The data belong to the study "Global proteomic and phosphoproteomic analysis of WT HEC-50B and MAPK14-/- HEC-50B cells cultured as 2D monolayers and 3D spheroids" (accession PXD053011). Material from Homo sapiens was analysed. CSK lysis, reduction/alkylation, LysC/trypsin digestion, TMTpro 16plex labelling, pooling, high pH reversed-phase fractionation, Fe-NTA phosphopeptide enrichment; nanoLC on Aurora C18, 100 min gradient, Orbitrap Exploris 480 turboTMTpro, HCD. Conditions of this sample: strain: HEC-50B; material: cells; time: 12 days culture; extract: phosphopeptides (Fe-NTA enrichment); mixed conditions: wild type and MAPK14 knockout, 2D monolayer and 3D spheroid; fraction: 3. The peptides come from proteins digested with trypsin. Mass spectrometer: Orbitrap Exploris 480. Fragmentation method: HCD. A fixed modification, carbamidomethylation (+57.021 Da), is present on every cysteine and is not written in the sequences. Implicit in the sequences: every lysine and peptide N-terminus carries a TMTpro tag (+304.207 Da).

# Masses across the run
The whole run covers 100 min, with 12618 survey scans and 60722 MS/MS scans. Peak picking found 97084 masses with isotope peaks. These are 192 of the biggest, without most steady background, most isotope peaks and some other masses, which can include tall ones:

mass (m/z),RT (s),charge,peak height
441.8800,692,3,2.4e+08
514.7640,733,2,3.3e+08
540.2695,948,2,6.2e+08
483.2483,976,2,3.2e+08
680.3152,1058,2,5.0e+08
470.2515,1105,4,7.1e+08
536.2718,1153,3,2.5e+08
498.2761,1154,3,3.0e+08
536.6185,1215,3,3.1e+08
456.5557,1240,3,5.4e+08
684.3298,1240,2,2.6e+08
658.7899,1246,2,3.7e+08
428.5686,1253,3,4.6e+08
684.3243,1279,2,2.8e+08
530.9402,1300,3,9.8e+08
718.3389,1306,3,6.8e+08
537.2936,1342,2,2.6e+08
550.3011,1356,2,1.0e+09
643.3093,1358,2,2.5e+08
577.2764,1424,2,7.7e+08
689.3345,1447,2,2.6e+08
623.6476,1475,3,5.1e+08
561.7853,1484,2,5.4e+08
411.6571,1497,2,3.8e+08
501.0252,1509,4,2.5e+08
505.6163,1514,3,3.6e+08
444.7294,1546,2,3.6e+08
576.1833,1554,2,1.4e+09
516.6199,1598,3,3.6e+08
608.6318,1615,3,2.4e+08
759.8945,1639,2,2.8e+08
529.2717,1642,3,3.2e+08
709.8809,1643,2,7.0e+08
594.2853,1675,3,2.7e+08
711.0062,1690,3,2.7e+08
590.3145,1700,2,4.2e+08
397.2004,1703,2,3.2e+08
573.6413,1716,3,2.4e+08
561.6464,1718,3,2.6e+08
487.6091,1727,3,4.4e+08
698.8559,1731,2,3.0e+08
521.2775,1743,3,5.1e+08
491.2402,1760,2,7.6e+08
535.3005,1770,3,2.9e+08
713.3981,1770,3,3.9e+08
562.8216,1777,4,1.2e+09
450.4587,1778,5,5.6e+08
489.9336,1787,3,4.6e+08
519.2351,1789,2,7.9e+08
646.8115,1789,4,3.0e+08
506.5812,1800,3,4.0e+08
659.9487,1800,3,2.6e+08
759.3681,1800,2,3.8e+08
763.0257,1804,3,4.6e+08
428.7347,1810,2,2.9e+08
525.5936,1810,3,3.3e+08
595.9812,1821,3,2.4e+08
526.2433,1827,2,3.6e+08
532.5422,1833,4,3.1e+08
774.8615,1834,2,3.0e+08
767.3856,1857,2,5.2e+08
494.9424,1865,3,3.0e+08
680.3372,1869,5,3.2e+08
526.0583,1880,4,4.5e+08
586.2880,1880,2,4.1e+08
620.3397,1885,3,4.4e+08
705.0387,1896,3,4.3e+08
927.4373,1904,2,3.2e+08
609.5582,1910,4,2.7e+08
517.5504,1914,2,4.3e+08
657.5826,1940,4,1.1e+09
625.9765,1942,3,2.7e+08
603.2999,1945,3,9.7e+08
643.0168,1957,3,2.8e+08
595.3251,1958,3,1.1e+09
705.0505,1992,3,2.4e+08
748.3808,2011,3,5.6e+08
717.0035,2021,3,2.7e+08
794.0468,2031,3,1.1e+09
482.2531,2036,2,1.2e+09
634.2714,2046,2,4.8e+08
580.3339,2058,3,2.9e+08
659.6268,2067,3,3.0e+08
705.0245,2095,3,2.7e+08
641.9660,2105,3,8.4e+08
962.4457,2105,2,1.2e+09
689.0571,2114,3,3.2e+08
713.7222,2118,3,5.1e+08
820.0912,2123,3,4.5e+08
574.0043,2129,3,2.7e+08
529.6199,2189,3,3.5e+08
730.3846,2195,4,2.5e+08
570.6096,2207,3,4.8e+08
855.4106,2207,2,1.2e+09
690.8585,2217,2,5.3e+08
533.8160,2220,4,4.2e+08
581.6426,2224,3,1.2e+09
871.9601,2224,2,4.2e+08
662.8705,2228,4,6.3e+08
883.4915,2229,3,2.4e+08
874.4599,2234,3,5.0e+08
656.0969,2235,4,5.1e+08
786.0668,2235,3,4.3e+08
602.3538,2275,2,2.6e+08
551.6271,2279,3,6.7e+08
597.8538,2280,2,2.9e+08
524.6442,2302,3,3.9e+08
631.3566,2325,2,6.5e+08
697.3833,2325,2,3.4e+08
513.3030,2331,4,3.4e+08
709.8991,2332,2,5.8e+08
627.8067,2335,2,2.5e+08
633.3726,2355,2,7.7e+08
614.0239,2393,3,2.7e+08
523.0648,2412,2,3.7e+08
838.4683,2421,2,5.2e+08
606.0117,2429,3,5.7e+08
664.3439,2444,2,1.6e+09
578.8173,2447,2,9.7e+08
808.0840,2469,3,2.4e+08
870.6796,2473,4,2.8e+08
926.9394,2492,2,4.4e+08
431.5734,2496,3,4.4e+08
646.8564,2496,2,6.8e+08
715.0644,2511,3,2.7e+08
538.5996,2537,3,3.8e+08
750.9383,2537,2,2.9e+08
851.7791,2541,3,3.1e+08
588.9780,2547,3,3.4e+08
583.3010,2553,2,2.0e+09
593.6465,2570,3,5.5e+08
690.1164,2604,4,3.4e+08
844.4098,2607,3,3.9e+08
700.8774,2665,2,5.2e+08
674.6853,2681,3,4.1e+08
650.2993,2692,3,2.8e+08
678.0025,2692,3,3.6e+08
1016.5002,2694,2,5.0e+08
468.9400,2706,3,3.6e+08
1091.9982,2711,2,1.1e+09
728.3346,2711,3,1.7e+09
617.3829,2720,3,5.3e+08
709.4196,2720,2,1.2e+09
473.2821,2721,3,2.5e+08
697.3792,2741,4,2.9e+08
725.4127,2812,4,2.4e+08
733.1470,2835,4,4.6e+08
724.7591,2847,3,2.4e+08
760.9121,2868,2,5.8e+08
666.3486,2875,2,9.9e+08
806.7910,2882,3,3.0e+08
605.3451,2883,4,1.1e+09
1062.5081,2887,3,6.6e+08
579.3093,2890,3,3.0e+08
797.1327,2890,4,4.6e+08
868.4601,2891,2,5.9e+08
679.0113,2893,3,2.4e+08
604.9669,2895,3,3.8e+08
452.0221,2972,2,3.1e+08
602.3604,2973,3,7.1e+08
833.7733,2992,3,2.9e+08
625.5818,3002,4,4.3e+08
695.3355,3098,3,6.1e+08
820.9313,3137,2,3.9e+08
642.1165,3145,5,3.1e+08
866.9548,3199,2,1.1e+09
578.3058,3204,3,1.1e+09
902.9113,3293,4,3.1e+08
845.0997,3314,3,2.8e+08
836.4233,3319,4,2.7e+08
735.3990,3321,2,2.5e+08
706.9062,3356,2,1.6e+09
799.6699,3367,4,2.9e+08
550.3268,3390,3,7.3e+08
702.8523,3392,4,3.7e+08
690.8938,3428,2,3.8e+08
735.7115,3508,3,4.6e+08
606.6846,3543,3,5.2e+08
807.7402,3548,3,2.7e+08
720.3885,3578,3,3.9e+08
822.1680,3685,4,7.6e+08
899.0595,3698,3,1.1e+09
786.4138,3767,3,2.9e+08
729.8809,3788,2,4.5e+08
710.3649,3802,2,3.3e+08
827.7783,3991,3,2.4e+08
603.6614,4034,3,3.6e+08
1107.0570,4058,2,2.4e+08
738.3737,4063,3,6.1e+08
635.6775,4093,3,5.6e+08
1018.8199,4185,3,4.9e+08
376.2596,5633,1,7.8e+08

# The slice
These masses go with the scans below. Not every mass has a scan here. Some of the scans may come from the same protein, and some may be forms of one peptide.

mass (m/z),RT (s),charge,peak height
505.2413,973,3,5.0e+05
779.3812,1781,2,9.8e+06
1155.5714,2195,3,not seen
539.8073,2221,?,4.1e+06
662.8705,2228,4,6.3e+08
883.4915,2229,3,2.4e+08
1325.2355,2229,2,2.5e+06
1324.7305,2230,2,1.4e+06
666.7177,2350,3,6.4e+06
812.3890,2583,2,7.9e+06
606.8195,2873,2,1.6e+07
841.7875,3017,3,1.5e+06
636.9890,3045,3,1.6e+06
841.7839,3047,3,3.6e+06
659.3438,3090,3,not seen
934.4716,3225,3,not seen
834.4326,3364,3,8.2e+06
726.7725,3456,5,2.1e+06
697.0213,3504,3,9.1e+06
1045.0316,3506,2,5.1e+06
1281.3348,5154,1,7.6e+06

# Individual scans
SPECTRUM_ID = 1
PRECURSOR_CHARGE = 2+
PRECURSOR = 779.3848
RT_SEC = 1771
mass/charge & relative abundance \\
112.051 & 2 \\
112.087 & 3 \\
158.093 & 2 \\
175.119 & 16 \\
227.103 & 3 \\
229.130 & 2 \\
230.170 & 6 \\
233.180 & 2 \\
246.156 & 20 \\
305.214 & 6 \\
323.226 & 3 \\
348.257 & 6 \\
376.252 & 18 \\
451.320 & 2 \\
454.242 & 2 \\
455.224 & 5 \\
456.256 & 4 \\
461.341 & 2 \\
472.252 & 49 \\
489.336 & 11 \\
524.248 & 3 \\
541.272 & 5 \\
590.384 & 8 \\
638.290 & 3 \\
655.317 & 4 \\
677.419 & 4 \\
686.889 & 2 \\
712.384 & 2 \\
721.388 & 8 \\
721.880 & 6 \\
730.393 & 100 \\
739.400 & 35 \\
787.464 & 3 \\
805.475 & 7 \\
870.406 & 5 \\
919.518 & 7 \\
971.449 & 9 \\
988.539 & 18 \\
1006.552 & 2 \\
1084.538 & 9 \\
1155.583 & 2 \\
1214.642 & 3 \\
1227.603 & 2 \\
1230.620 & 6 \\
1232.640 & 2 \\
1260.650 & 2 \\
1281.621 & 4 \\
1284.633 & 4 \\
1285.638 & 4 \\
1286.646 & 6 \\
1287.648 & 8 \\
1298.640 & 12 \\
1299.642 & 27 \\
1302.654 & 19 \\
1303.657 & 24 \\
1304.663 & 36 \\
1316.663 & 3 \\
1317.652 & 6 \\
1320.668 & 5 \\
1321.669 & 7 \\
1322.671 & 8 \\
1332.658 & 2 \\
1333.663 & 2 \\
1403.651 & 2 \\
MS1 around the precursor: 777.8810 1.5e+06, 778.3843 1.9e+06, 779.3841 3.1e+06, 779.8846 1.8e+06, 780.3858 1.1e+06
Potential peptides:
1. AITSQNS(ph)PEAR, probability 99%
Protein: Transcription elongation factor A protein 1 (TCEA1, P23193)
Assignments: y1 175.119, y2 246.156, y4 472.252, b1 376.252, b2 489.336, b3 590.384, b4 677.419, b5 805.475, b6 919.518, y1-NH3 158.093, y2-NH3 229.130, y4-H2O 454.242, y4-NH3 455.224, y5-H3PO4 541.272, y6-H3PO4 655.317, y8-H3PO4 870.406, y9-H3PO4 971.449, y10-H3PO4 1084.538, b5-H2O 787.464, b7-H3PO4 988.539, b9-H3PO4 1214.642, a1 348.257, a2 461.341, prec-H3PO4^2 730.393, internal PE 227.103, imm. R-NH3 112.087, tag ion 305.214

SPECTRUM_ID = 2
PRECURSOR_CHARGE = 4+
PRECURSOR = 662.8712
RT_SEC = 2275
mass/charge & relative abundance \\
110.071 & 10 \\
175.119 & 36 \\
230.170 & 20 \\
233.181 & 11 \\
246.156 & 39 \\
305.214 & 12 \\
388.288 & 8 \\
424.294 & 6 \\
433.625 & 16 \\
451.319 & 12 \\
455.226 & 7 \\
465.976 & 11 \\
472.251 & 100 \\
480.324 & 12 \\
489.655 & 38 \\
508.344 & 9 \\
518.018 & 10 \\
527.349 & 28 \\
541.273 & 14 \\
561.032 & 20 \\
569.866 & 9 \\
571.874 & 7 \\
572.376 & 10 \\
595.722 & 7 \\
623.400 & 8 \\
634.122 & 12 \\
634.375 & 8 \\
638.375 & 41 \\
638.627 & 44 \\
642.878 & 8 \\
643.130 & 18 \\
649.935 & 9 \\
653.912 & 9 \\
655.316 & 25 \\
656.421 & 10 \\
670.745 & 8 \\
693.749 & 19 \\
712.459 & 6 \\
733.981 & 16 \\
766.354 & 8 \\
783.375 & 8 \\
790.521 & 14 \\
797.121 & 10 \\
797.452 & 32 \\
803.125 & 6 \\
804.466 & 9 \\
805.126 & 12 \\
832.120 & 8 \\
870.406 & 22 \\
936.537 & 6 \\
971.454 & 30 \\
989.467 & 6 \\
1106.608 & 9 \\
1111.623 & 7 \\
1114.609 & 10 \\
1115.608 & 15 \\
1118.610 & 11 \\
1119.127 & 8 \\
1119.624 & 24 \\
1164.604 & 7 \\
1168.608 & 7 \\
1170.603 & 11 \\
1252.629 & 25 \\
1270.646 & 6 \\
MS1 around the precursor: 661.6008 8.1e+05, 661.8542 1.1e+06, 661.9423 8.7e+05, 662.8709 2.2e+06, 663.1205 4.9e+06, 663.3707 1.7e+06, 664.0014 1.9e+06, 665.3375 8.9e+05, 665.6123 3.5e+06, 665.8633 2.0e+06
Relative to scan 1, this peptide measures about 1090.70 Da heavier. Shared peaks include that scan's y1, y2 and y4.
Potential peptides:
1. KKEPAITSQNS(ph)PEAR, probability 99%
Protein: Transcription elongation factor A protein 1 (TCEA1, P23193)
Assignments: y1 175.119, y2 246.156, y4 472.251, b3^2 649.935, b3^3 433.625, b4^3 465.976, b5^2 733.981, b5^3 489.655, b6^2 790.521, b6^3 527.349, b7^3 561.032, b10^3 670.745, y4-NH3 455.226, y5-H3PO4 541.273, y6-H3PO4 655.316, y7-H3PO4 783.375, y8-H3PO4 870.406, y9-H3PO4 971.454, y12-H3PO4 1252.629, prec-H3PO4^4 638.375, tag ion 305.214, prec-H3PO4^4 isotope 638.627

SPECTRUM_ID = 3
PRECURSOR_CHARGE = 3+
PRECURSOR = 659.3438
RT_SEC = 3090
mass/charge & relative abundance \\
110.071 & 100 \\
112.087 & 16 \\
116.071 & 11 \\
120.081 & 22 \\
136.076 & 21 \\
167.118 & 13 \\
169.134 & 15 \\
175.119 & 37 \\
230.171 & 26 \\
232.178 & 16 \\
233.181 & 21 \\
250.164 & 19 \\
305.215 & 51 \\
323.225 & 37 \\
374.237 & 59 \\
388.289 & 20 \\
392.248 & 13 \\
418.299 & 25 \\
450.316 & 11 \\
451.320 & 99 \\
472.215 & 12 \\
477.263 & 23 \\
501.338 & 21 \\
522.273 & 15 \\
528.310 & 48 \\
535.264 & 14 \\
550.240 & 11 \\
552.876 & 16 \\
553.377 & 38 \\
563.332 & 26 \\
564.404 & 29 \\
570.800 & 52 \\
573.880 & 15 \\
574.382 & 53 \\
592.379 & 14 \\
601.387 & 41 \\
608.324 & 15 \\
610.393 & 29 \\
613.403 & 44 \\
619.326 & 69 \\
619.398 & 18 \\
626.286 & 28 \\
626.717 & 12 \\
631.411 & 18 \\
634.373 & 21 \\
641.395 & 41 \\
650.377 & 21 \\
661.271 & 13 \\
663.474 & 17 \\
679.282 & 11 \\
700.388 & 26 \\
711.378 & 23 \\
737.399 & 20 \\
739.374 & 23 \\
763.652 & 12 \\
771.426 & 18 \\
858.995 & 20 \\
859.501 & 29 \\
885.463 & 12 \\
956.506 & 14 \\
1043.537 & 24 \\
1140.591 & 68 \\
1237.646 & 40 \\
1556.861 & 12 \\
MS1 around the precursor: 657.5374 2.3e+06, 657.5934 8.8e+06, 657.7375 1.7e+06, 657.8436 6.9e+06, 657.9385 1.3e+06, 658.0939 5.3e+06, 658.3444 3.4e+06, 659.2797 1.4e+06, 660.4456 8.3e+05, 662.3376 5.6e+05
Potential peptides:
1. S(ph)PGIPPSANAHQLFR, probability 99%
Protein: Ribosomal protein S6 kinase alpha-3 (RPS6KA3, P51812)
Assignments: y1 175.119, y4 563.332, y5 700.388, y6 771.426, y7 885.463, y8 956.506, y9 1043.537, y9^2 522.273, y10 1140.591, y10^2 570.800, y11 1237.646, y11^2 619.326, b1 472.215, b3 626.286, b4 739.374, b3-H3PO4 528.310, b4-H3PO4 641.395, b13-H3PO4 1556.861, a4 711.378, imm. H 110.071, imm. R-NH3 112.087, imm. F 120.081, tag ion 305.215

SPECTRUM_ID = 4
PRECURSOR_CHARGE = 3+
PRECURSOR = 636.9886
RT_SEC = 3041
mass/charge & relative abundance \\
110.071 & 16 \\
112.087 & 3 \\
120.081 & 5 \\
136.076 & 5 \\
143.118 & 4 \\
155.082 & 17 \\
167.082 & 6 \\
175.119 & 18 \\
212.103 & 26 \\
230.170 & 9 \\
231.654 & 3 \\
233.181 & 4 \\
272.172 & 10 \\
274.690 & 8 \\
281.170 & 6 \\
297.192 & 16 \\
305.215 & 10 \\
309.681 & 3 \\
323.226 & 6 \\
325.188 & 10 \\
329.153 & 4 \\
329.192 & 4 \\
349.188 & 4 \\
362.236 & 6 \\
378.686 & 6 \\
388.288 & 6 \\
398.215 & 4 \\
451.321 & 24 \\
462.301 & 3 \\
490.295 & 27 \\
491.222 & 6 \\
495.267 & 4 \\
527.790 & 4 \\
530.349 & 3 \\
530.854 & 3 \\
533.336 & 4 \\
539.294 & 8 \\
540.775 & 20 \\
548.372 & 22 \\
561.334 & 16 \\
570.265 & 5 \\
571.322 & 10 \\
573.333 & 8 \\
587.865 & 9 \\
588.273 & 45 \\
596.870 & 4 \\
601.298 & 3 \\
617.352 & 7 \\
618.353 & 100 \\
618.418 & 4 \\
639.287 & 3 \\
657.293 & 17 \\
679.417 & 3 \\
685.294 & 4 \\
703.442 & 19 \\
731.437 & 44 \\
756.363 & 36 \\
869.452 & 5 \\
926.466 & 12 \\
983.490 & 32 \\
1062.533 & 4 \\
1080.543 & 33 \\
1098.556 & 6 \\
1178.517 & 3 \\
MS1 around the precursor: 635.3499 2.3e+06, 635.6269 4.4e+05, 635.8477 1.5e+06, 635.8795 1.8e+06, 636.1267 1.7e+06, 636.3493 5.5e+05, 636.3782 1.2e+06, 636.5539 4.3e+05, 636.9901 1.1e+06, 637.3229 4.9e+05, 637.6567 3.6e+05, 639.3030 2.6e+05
Potential peptides:
1. GQAGLPGGLVS(ph)PGSGDR, probability 99%
Protein: Junctional cadherin 5-associated protein (JCAD, Q9P266)
Assignments: y1 175.119, y5 491.222, y6 588.273, y12 1178.517, b1 362.236, b2 490.295, b3 561.334, b4 618.353, b5 731.437, y3-H2O 329.153, y6-H2O 570.265, y7-H3PO4 657.293, y8-H3PO4 756.363, y8-H3PO4^2 378.686, y9-H3PO4 869.452, y10-H3PO4 926.466, y11-H3PO4 983.490, y12-H3PO4 1080.543, y12-H3PO4^2 540.775, a2 462.301, a3 533.336, a5 703.442, internal PG 155.082, internal PGG 212.103, internal GLPG 325.188, imm. R-NH3 112.087, tag ion 305.215

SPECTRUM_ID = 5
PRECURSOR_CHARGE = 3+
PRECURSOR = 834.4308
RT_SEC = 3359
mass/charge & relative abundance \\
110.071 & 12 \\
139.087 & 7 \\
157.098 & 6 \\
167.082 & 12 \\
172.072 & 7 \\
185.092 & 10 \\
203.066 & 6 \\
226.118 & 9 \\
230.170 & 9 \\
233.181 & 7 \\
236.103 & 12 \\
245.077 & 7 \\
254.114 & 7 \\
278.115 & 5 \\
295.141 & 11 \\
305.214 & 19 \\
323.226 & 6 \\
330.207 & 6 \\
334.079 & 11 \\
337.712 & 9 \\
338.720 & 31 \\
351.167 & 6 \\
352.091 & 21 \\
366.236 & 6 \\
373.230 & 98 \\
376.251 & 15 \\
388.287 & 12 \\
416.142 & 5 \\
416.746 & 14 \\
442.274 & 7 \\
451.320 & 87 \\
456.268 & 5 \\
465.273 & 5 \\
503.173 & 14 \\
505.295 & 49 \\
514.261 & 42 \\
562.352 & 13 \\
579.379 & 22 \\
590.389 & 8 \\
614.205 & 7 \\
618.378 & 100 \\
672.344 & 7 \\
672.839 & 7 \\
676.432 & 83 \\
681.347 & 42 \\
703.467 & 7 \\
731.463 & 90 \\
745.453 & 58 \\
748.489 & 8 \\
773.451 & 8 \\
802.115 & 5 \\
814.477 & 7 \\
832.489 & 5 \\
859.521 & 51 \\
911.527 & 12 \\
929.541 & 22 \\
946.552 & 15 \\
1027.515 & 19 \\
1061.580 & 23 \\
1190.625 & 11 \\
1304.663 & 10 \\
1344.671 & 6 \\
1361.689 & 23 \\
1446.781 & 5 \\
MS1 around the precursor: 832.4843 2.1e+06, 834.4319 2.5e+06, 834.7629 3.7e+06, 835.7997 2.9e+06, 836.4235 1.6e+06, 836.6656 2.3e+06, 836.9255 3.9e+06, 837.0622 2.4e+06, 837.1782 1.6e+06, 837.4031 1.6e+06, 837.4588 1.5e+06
Potential peptides:
1. AELLQSDENGIPSS(ph)PQK, probability 98%
Protein: Equilibrative nucleoside transporter 2 (SLC29A2, Q14542)
Assignments: y1 451.320, y2 579.379, y3 676.432, y3^2 338.720, y6 1027.515, y6^2 514.261, b1 376.251, b2 505.295, b3 618.378, b4 731.463, b5 859.521, b6 946.552, b7 1061.580, b8 1190.625, b9 1304.663, b10 1361.689, y2-NH3 562.352, y3-NH3^2 330.207, y4-H3PO4 745.453, y4-H3PO4^2 373.230, y5-H3PO4 832.489, y5-H3PO4^2 416.746, y6-H3PO4^2 465.273, b10-NH3 1344.671, a3 590.389, a4 703.467, internal PS-CO 157.098, internal PS-H2O 167.082, internal NG 172.072, internal PS 185.092, internal SD 203.066, internal PQ 226.118, internal DE 245.077, internal PSS(ph)-H2O 334.079, internal PSS(ph) 352.091, internal DENG 416.142, tag ion 305.214

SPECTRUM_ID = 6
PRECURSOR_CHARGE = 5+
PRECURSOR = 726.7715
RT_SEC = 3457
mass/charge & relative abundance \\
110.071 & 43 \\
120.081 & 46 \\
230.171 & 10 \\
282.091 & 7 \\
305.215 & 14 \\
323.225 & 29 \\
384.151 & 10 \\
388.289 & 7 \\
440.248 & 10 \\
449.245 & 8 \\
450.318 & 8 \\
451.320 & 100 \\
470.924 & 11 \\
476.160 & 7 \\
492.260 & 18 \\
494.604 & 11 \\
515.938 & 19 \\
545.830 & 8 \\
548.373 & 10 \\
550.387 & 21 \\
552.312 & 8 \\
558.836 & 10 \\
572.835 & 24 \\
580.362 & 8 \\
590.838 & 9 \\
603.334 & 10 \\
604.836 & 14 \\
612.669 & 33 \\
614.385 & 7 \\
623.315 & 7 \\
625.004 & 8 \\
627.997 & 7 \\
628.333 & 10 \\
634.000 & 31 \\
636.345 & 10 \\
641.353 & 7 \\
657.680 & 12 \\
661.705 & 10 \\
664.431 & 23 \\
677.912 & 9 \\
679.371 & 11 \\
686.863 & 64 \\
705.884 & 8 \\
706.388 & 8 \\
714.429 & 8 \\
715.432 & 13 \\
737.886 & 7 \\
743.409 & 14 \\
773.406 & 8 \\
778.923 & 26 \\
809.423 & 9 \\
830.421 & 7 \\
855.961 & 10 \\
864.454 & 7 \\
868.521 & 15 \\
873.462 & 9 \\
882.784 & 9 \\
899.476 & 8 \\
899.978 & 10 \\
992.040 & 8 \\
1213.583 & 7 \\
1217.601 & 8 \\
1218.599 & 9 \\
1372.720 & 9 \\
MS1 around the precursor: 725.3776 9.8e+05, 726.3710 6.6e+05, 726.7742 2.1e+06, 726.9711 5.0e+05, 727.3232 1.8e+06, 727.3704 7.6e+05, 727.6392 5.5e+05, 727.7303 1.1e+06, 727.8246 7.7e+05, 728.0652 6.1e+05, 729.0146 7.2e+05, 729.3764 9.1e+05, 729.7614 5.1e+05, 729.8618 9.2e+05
Potential peptides: not identified

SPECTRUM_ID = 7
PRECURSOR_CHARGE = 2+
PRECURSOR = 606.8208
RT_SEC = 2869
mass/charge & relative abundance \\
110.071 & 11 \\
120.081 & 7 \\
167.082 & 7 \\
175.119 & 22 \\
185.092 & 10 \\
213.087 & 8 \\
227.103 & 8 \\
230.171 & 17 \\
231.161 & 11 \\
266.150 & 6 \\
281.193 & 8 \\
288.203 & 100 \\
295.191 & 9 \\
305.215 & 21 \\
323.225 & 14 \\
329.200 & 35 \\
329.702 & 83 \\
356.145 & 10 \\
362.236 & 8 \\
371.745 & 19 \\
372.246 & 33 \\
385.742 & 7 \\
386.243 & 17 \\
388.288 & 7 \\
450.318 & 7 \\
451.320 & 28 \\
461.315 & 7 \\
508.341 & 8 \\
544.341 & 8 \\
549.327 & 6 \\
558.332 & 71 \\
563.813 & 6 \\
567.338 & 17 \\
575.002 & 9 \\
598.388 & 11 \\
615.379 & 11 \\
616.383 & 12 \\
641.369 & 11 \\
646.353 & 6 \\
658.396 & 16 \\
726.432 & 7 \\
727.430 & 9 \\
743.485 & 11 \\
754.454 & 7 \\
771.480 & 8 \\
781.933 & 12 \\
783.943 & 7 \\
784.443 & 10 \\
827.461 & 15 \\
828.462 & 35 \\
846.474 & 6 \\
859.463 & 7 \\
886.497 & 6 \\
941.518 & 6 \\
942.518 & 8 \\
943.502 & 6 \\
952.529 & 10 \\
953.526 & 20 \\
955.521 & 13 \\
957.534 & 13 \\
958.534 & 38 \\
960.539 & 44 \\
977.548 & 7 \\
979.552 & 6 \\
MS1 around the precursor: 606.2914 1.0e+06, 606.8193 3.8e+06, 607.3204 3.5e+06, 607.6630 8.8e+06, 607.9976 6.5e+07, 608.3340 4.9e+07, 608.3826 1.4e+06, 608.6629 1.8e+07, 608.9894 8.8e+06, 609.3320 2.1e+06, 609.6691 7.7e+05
Potential peptides:
1. GLS(ph)APDLR, probability 85%
Protein: Junctional cadherin 5-associated protein (JCAD, Q9P266)
Assignments: y1 175.119, y2 288.203, b1 362.236, b3-H3PO4 544.341, b4-H3PO4 615.379, b6-H3PO4 827.461, tag ion 305.215

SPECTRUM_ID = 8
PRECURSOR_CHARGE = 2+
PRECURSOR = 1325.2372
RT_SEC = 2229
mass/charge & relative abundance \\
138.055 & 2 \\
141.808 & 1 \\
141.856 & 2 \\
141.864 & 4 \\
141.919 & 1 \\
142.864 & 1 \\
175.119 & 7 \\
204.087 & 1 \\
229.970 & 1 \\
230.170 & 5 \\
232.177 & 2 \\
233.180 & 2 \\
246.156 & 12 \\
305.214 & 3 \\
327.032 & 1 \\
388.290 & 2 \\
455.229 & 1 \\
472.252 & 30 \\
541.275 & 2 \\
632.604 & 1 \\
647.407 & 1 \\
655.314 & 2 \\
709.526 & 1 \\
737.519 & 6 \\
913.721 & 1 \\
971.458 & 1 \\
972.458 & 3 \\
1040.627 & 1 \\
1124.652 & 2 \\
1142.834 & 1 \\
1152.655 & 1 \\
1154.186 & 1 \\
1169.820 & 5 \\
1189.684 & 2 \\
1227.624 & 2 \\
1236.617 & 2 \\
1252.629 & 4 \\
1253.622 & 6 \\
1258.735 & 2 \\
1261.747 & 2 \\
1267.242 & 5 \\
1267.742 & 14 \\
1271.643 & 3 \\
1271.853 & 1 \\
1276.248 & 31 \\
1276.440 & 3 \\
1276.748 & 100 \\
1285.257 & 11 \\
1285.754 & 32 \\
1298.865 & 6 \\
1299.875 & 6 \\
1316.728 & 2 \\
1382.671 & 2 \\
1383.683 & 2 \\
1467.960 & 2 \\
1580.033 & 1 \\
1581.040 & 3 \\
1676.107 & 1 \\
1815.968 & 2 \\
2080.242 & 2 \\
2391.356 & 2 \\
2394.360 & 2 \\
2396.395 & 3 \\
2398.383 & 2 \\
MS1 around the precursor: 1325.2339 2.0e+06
Potential peptides:
1. KKEPAITSQNS(ph)PEAR at M+1, probability 90%
Protein: Transcription elongation factor A protein 1 (TCEA1, P23193)
Assignments: y1 175.119, y2 246.156, y4 472.252, b1 737.519, b2 1169.820, b3 1298.865, b6 1580.033, y4-NH3 455.229, y5-H3PO4 541.275, y6-H3PO4 655.314, y9-H3PO4 971.458, y12-H3PO4 1252.629, a1 709.526, tag ion 305.214, y9-H3PO4 isotope 972.458, y12-H3PO4 isotope 1253.622, b3 isotope 1299.875, b6 isotope 1581.040

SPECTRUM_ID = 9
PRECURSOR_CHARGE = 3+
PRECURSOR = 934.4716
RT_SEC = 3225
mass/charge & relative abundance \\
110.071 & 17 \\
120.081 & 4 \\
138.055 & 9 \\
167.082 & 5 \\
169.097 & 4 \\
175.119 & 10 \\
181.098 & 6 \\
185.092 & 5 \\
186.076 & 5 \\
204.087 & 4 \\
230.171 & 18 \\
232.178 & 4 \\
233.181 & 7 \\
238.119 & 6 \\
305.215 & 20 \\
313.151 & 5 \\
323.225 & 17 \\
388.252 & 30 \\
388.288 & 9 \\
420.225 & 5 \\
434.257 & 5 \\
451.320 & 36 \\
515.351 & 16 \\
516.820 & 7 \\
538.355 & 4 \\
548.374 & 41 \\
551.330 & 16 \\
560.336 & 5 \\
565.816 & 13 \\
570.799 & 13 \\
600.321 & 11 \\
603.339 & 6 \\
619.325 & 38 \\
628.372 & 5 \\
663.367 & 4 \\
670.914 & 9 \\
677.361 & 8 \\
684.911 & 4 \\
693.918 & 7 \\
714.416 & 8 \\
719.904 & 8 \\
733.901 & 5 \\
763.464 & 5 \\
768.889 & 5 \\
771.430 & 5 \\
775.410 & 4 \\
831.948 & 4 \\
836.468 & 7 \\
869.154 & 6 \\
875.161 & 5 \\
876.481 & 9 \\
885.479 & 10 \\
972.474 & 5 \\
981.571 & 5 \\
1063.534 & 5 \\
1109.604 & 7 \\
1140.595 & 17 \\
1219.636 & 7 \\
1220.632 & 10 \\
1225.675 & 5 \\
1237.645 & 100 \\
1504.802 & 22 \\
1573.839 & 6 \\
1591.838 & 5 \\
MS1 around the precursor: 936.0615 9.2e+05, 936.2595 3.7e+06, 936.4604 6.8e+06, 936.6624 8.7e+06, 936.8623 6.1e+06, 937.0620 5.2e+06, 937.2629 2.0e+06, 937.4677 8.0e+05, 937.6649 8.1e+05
Compared with scan 3, this peptide measures about 825.38 Da heavier. Shared peaks include scan 3's y1, y6, y7, y10, y10^2, y11 and y11^2.
Potential peptides:
1. T(ph)PKDS(ph)PGIPPSANAHQLFR, probability 99%
Protein: Ribosomal protein S6 kinase alpha-3 (RPS6KA3, P51812)
Assignments: y1 175.119, y6 771.430, y7 885.479, y10 1140.595, y10^2 570.799, y11 1237.645, y11^2 619.325, y14 1504.802, b4^2 565.816, y11-H2O 1219.636, y11-NH3 1220.632, y15-H3PO4 1573.839, y18-H3PO4^2 1109.604, b4-H3PO4^2 516.820, b5-H3PO4^2 600.321, b7-H3PO4^2 677.361, b8-H3PO4^2 733.901, internal PS-H2O 167.082, internal PS 185.092, imm. H 110.071, imm. F 120.081, tag ion 305.215

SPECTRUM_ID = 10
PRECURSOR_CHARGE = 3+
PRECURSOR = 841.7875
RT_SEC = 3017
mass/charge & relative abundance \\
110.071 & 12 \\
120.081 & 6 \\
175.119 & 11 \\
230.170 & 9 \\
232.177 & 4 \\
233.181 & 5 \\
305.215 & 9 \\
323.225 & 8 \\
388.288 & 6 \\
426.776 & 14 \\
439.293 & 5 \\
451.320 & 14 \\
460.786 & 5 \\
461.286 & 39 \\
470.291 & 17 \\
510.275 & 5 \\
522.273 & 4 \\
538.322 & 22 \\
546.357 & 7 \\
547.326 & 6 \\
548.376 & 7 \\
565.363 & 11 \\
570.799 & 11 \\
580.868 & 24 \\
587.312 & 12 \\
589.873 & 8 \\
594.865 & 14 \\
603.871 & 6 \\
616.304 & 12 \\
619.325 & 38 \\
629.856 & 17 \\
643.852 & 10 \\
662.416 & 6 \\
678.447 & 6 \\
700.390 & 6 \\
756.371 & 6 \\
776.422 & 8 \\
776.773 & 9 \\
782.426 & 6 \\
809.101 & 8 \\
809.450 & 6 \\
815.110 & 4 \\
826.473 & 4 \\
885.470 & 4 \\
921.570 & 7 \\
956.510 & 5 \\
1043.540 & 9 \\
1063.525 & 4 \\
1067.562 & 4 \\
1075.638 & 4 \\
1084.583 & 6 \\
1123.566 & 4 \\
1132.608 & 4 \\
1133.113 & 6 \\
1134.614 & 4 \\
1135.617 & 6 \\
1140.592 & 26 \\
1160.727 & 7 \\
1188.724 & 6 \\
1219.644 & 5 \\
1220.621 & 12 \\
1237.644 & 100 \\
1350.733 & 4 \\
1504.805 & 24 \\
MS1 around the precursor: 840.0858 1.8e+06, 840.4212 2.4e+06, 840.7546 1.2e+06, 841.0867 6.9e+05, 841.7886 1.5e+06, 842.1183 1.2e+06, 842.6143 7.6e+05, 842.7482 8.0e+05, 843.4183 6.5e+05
Relative to scan 9, the neutral mass is about 278.05 Da lighter. The peaks in common include scan 9's y1, y7, y10, y10^2, y11, y11^2 and y14.
Potential peptides:
1. KDS(ph)PGIPPSANAHQLFR, probability 99%
Protein: Ribosomal protein S6 kinase alpha-3 (RPS6KA3, P51812)
Assignments: y1 175.119, y5 700.390, y7 885.470, y8 956.510, y9 1043.540, y9^2 522.273, y10 1140.592, y10^2 570.799, y11 1237.644, y11^2 619.325, y12 1350.733, y14 1504.805, b2^2 426.776, b3^2 510.275, b5^2 587.312, b6^2 643.852, y10-NH3 1123.566, y11-H2O 1219.644, y11-NH3 1220.621, b3-H3PO4 921.570, b3-H3PO4^2 461.286, b5-H3PO4 1075.638, b5-H3PO4^2 538.322, b6-H3PO4 1188.724, b6-H3PO4^2 594.865, imm. H 110.071, imm. F 120.081, tag ion 305.215

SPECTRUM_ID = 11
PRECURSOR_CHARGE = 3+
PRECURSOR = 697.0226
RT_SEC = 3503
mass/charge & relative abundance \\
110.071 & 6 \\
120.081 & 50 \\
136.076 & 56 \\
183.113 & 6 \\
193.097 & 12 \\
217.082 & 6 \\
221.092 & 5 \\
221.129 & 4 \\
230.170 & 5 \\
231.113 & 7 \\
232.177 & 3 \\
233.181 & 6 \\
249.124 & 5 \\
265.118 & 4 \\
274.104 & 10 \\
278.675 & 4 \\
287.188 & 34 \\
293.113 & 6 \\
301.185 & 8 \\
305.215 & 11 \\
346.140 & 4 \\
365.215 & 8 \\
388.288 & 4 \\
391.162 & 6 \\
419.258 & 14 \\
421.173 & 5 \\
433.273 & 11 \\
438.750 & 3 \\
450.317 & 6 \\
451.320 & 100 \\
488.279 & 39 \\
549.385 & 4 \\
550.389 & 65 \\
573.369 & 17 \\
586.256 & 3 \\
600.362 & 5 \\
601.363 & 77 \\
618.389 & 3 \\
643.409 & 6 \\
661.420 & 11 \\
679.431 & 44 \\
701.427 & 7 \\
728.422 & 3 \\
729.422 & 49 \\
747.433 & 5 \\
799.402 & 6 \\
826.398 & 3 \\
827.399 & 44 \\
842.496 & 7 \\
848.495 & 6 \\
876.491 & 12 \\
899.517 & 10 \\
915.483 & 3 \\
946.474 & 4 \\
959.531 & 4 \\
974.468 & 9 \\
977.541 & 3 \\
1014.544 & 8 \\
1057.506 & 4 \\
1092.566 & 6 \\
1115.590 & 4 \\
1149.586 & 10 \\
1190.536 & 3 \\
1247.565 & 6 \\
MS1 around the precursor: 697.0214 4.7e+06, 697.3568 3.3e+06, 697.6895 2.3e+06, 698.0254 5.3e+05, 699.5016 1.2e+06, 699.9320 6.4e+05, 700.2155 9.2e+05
Potential peptides:
1. NS(ph)IQFTDGYEVK, probability 99%
Protein: Ribosomal protein S6 kinase alpha-3 (RPS6KA3, P51812)
Assignments: y1 451.320, y2 550.389, y3 679.431, y4 842.496, y5 899.517, y6 1014.544, y7 1115.590, b1 419.258, b2 586.256, b4 827.399, b5 974.468, b7 1190.536, b8 1247.565, y3-H2O 661.420, b2-H3PO4 488.279, b3-H3PO4 601.363, b4-H3PO4 729.422, b5-H3PO4 876.491, b6-H3PO4 977.541, b6-H2O 1057.506, b7-H3PO4 1092.566, b8-H3PO4 1149.586, a4 799.402, a5 946.474, internal GY-CO 193.097, internal TD 217.082, internal GY 221.092, internal FT-CO 221.129, internal FT-H2O 231.113, internal FT 249.124, internal YE-CO 265.118, internal TDG 274.104, internal YE 293.113, internal FTDG 421.173, imm. F 120.081, imm. Y 136.076, tag ion 305.215

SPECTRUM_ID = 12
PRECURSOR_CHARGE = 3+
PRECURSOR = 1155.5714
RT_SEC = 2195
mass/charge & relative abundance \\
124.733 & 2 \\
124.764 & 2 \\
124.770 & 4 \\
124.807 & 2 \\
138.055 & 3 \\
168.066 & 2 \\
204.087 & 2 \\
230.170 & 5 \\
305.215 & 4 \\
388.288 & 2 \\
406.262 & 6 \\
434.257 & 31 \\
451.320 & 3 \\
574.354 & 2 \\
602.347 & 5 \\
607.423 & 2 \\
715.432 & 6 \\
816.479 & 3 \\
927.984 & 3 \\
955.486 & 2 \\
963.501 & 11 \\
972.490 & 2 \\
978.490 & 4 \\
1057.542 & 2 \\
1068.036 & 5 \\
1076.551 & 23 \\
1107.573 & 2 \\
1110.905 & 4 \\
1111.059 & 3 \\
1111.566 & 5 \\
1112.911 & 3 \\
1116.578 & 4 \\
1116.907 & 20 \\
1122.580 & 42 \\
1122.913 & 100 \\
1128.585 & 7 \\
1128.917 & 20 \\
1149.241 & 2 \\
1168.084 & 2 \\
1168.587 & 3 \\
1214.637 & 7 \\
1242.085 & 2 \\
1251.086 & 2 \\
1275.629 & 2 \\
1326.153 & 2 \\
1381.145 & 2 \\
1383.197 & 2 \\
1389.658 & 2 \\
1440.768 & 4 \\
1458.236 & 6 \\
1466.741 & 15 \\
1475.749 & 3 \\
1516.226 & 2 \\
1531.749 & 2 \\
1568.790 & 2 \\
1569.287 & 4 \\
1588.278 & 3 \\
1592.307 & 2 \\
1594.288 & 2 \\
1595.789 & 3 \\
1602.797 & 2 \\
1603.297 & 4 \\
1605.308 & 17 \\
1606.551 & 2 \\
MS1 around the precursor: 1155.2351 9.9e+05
Potential peptides:
1. EPAITSQNS(ph)PEAREESTSSGNVSNRK at M+1, probability 90%
Protein: Transcription elongation factor A protein 1 (TCEA1, P23193)
Assignments: y1 451.320, y2 607.423, y11 1440.768, y14^2 927.984, y15^2 963.501, y17^2 1076.551, b1 434.257, b3 602.347, b4 715.432, b5 816.479, y17-NH3^2 1068.036, y18-H3PO4^2 1111.059, y19-H3PO4^2 1168.084, y21-H3PO4^2 1275.629, y22-H3PO4^2 1326.153, y25-H3PO4^2 1466.741, b8-NH3 1128.585, b9-H3PO4 1214.637, a1 406.262, a3 574.354, prec-H3PO4^3 1122.580, prec-H2O^3 1149.241, tag ion 305.215, y18-H3PO4^2 isotope 1111.566, prec-H3PO4^3 isotope 1122.913, y19-H3PO4^2 isotope 1168.587

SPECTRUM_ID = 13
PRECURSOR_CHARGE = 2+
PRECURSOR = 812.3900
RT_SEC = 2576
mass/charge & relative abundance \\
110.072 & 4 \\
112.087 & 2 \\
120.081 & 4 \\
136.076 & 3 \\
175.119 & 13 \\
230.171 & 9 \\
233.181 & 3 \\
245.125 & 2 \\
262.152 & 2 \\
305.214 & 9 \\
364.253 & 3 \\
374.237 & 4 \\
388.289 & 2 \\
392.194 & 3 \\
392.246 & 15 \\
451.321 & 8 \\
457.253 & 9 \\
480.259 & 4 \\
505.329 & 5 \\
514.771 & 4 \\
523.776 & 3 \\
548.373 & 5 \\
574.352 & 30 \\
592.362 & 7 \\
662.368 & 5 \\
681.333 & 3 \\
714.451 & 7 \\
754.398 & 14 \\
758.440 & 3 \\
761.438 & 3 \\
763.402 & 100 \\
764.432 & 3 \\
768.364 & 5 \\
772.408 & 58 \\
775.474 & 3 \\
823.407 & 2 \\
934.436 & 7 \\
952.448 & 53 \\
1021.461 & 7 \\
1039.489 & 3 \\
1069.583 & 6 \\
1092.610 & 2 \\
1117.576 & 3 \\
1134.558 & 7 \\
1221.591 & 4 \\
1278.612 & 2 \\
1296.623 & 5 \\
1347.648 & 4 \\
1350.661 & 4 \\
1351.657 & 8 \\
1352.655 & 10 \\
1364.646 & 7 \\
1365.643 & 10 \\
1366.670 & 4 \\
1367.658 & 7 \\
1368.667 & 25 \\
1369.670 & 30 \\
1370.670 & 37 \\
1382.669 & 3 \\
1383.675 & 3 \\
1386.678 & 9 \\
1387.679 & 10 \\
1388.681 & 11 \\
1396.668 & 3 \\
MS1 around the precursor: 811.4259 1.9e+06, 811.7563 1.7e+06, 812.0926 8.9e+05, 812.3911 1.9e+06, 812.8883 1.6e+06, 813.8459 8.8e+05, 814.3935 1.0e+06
Potential peptides:
1. SLS(ph)PSSNSAFSR, probability 95%
2. SLSPS(ph)SNSAFSR, probability 5%
Protein: Junctional cadherin 5-associated protein (JCAD, Q9P266)
Assignments for the first candidate: y1 175.119, y2 262.152, y4 480.259, y6 681.333, y7 768.364, y9 952.448, b1 392.246, b2 505.329, y2-NH3 245.125, y3-NH3 392.194, y9-H2O 934.436, y10-H3PO4 1021.461, y11-H3PO4 1134.558, b3-H3PO4 574.352, b5-H3PO4 758.440, b9-H3PO4 1117.576, a1 364.253, prec-H3PO4^2 763.402, imm. R-NH3 112.087, imm. F 120.081, tag ion 305.214

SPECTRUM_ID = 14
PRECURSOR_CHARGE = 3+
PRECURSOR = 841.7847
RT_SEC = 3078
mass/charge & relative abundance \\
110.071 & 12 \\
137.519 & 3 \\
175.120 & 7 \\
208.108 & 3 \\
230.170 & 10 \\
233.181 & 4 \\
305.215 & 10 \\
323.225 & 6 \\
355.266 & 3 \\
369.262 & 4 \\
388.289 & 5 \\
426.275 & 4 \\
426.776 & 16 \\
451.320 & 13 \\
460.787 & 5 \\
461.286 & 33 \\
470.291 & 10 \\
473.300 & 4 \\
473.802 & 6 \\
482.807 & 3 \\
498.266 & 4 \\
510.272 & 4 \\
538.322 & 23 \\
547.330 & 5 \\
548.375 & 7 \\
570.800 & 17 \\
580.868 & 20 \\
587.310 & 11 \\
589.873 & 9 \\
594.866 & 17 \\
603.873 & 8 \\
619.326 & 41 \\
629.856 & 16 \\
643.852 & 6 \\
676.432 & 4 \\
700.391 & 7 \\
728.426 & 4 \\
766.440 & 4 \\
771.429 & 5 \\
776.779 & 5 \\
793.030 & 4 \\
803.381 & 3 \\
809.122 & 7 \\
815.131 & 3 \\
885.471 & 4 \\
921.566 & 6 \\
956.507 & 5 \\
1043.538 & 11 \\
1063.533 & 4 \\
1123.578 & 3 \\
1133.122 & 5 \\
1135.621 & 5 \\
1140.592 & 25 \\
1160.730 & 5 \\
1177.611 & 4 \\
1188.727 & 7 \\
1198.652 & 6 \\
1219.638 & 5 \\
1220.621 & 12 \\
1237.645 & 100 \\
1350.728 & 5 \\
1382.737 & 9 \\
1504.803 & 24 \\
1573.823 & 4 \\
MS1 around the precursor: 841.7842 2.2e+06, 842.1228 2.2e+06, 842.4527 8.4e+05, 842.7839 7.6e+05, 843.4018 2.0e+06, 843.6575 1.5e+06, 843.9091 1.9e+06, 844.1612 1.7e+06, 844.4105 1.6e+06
The same precursor as scan 10. The peaks in common include that scan's y8, y9, y10, y10^2, y11, y11^2, y12 and y14.
Potential peptides:
1. KDS(ph)PGIPPSANAHQLFR, probability 99%
Protein: Ribosomal protein S6 kinase alpha-3 (RPS6KA3, P51812)
Assignments: y1 175.120, y5 700.391, y6 771.429, y7 885.471, y8 956.507, y9 1043.538, y10 1140.592, y10^2 570.800, y11 1237.645, y11^2 619.326, y12 1350.728, y14 1504.803, b1^2 369.262, b2^2 426.776, b3^2 510.272, b5^2 587.310, b6^2 643.852, y11-H2O 1219.638, y11-NH3 1220.621, y15-H3PO4 1573.823, b3-H3PO4 921.566, b3-H3PO4^2 461.286, b5-H3PO4^2 538.322, b6-H3PO4 1188.727, b6-H3PO4^2 594.866, prec-H3PO4^3 809.122, imm. H 110.071, tag ion 305.215

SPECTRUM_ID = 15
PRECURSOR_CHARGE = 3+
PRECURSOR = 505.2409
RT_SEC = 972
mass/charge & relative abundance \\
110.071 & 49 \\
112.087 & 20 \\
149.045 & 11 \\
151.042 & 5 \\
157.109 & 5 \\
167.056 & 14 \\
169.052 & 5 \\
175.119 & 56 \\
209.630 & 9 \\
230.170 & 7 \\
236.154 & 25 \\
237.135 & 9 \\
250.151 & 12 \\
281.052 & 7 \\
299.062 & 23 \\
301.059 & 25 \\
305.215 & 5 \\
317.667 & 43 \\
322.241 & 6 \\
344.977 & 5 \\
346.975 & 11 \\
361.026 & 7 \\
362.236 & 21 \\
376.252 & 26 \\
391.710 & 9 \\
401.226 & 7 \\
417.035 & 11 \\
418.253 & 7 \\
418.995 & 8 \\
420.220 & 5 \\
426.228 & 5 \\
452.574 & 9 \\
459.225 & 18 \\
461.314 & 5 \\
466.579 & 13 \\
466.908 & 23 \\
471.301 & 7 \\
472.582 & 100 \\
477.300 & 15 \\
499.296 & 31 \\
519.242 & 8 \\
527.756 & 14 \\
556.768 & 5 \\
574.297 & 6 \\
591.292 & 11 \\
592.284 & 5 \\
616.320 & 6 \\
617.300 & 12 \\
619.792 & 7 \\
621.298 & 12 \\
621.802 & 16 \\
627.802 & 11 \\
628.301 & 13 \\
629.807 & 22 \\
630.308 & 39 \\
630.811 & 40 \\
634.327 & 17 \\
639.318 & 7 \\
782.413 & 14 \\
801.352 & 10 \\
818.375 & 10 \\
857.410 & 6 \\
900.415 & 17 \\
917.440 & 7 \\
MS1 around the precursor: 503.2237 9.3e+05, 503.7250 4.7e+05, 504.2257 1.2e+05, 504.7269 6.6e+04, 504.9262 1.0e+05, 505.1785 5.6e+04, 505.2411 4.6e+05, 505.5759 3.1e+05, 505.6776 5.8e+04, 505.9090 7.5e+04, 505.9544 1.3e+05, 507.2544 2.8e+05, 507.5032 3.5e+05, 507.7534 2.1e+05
Potential peptides:
1. GHVS(ph)DSESRR, probability 99%
Protein: Junctional cadherin 5-associated protein (JCAD, Q9P266)
Assignments: y1 175.119, y3 418.253, y3^2 209.630, y5 634.327, y5^2 317.667, b1 362.236, b2 499.296, b2^2 250.151, y1-H2O 157.109, y3-NH3 401.226, y5-H2O 616.320, y5-NH3 617.300, y7-H3PO4 818.375, y8-H3PO4 917.440, y8-H3PO4^2 459.225, y9-H3PO4^2 527.756, b5-H3PO4 782.413, b5-H3PO4^2 391.710, a2 471.301, prec-H3PO4^3 472.582, internal HV 237.135, imm. H 110.071, imm. R-NH3 112.087, tag ion 305.215

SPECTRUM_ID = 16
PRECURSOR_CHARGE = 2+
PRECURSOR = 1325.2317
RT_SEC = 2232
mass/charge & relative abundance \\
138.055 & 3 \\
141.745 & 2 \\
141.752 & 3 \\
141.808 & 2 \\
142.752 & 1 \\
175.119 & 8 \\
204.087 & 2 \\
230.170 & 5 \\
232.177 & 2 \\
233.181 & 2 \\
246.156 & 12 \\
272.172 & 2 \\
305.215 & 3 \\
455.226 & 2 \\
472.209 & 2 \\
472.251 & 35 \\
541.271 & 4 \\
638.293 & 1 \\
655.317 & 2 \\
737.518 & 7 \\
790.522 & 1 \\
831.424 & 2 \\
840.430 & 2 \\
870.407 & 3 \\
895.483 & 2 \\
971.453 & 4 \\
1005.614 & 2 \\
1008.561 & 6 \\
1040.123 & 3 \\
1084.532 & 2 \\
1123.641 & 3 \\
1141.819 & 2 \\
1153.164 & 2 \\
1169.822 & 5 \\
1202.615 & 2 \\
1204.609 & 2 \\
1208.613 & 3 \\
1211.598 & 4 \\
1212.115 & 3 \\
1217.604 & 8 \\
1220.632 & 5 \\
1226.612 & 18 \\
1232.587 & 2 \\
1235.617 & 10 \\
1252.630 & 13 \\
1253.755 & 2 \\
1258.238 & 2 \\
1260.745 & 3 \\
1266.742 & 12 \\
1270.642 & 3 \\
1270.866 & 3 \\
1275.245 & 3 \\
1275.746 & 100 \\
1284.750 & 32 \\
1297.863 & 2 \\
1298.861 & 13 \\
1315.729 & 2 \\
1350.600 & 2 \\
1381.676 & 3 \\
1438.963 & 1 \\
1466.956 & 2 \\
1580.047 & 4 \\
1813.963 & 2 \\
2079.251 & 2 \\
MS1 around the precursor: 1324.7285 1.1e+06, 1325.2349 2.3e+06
Potential peptides:
1. KKEPAITSQNS(ph)PEAR at M+1, probability 98%
Protein: Transcription elongation factor A protein 1 (TCEA1, P23193)
Assignments: y1 175.119, y2 246.156, y4 472.251, y12 1350.600, b1 737.518, b2 1169.822, b3 1298.861, b5 1466.956, b6 1580.047, b10^2 1005.614, y4-NH3 455.226, y5-H3PO4 541.271, y6-H3PO4 655.317, y8-H3PO4 870.407, y9-H3PO4 971.453, y10-H3PO4 1084.532, y12-H3PO4 1252.630, y13-H3PO4 1381.676, y14-H3PO4 1813.963, b11-H3PO4 2079.251, b11-H3PO4^2 1040.123, b13-H3PO4^2 1153.164, a2 1141.819, a3 1270.866, a5 1438.963, prec-H3PO4^2 1275.746, prec-H2O^2 1315.729, tag ion 305.215

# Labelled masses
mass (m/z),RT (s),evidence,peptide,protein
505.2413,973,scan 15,GHVS(ph)DSESRR,JCAD
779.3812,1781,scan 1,AITSQNS(ph)PEAR,TCEA1
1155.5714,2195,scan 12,EPAITSQNS(ph)PEAREESTSSGNVSNRK at M+1,TCEA1
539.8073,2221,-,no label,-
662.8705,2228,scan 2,KKEPAITSQNS(ph)PEAR,TCEA1
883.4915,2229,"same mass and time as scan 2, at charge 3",KKEPAITSQNS(ph)PEAR,TCEA1
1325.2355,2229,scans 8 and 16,KKEPAITSQNS(ph)PEAR at M+1,TCEA1
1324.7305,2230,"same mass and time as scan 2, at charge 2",KKEPAITSQNS(ph)PEAR,TCEA1
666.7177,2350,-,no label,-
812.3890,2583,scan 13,SLS(ph)PSSNSAFSR (site uncertain),JCAD
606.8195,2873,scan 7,GLS(ph)APDLR,JCAD
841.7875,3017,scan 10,KDS(ph)PGIPPSANAHQLFR,RPS6KA3
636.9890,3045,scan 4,GQAGLPGGLVS(ph)PGSGDR,JCAD
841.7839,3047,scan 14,KDS(ph)PGIPPSANAHQLFR,RPS6KA3
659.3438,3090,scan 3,S(ph)PGIPPSANAHQLFR,RPS6KA3
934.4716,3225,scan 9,T(ph)PKDS(ph)PGIPPSANAHQLFR,RPS6KA3
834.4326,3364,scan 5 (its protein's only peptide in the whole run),AELLQSDENGIPSS(ph)PQK,SLC29A2 (rests on one peptide)
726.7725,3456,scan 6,no label,-
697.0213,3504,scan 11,NS(ph)IQFTDGYEVK,RPS6KA3
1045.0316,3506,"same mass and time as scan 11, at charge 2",NS(ph)IQFTDGYEVK,RPS6KA3
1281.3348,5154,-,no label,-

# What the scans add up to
- Scans 1, 2, 8, 12 and 16: 3 peptides of Transcription elongation factor A protein 1 (TCEA1, P23193). These scans cover residues 90-117 of its 301 residues.
- Scans 3, 9, 10, 11 and 14: 4 peptides of Ribosomal protein S6 kinase alpha-3 (RPS6KA3, P51812). These scans cover residues 365-383 and 414-425 of its 740 residues.
- Scans 4, 7, 13 and 15: 4 peptides of Junctional cadherin 5-associated protein (JCAD, Q9P266). These scans cover residues 64-73, 755-766, 1042-1049 and 1294-1310 of its 1359 residues.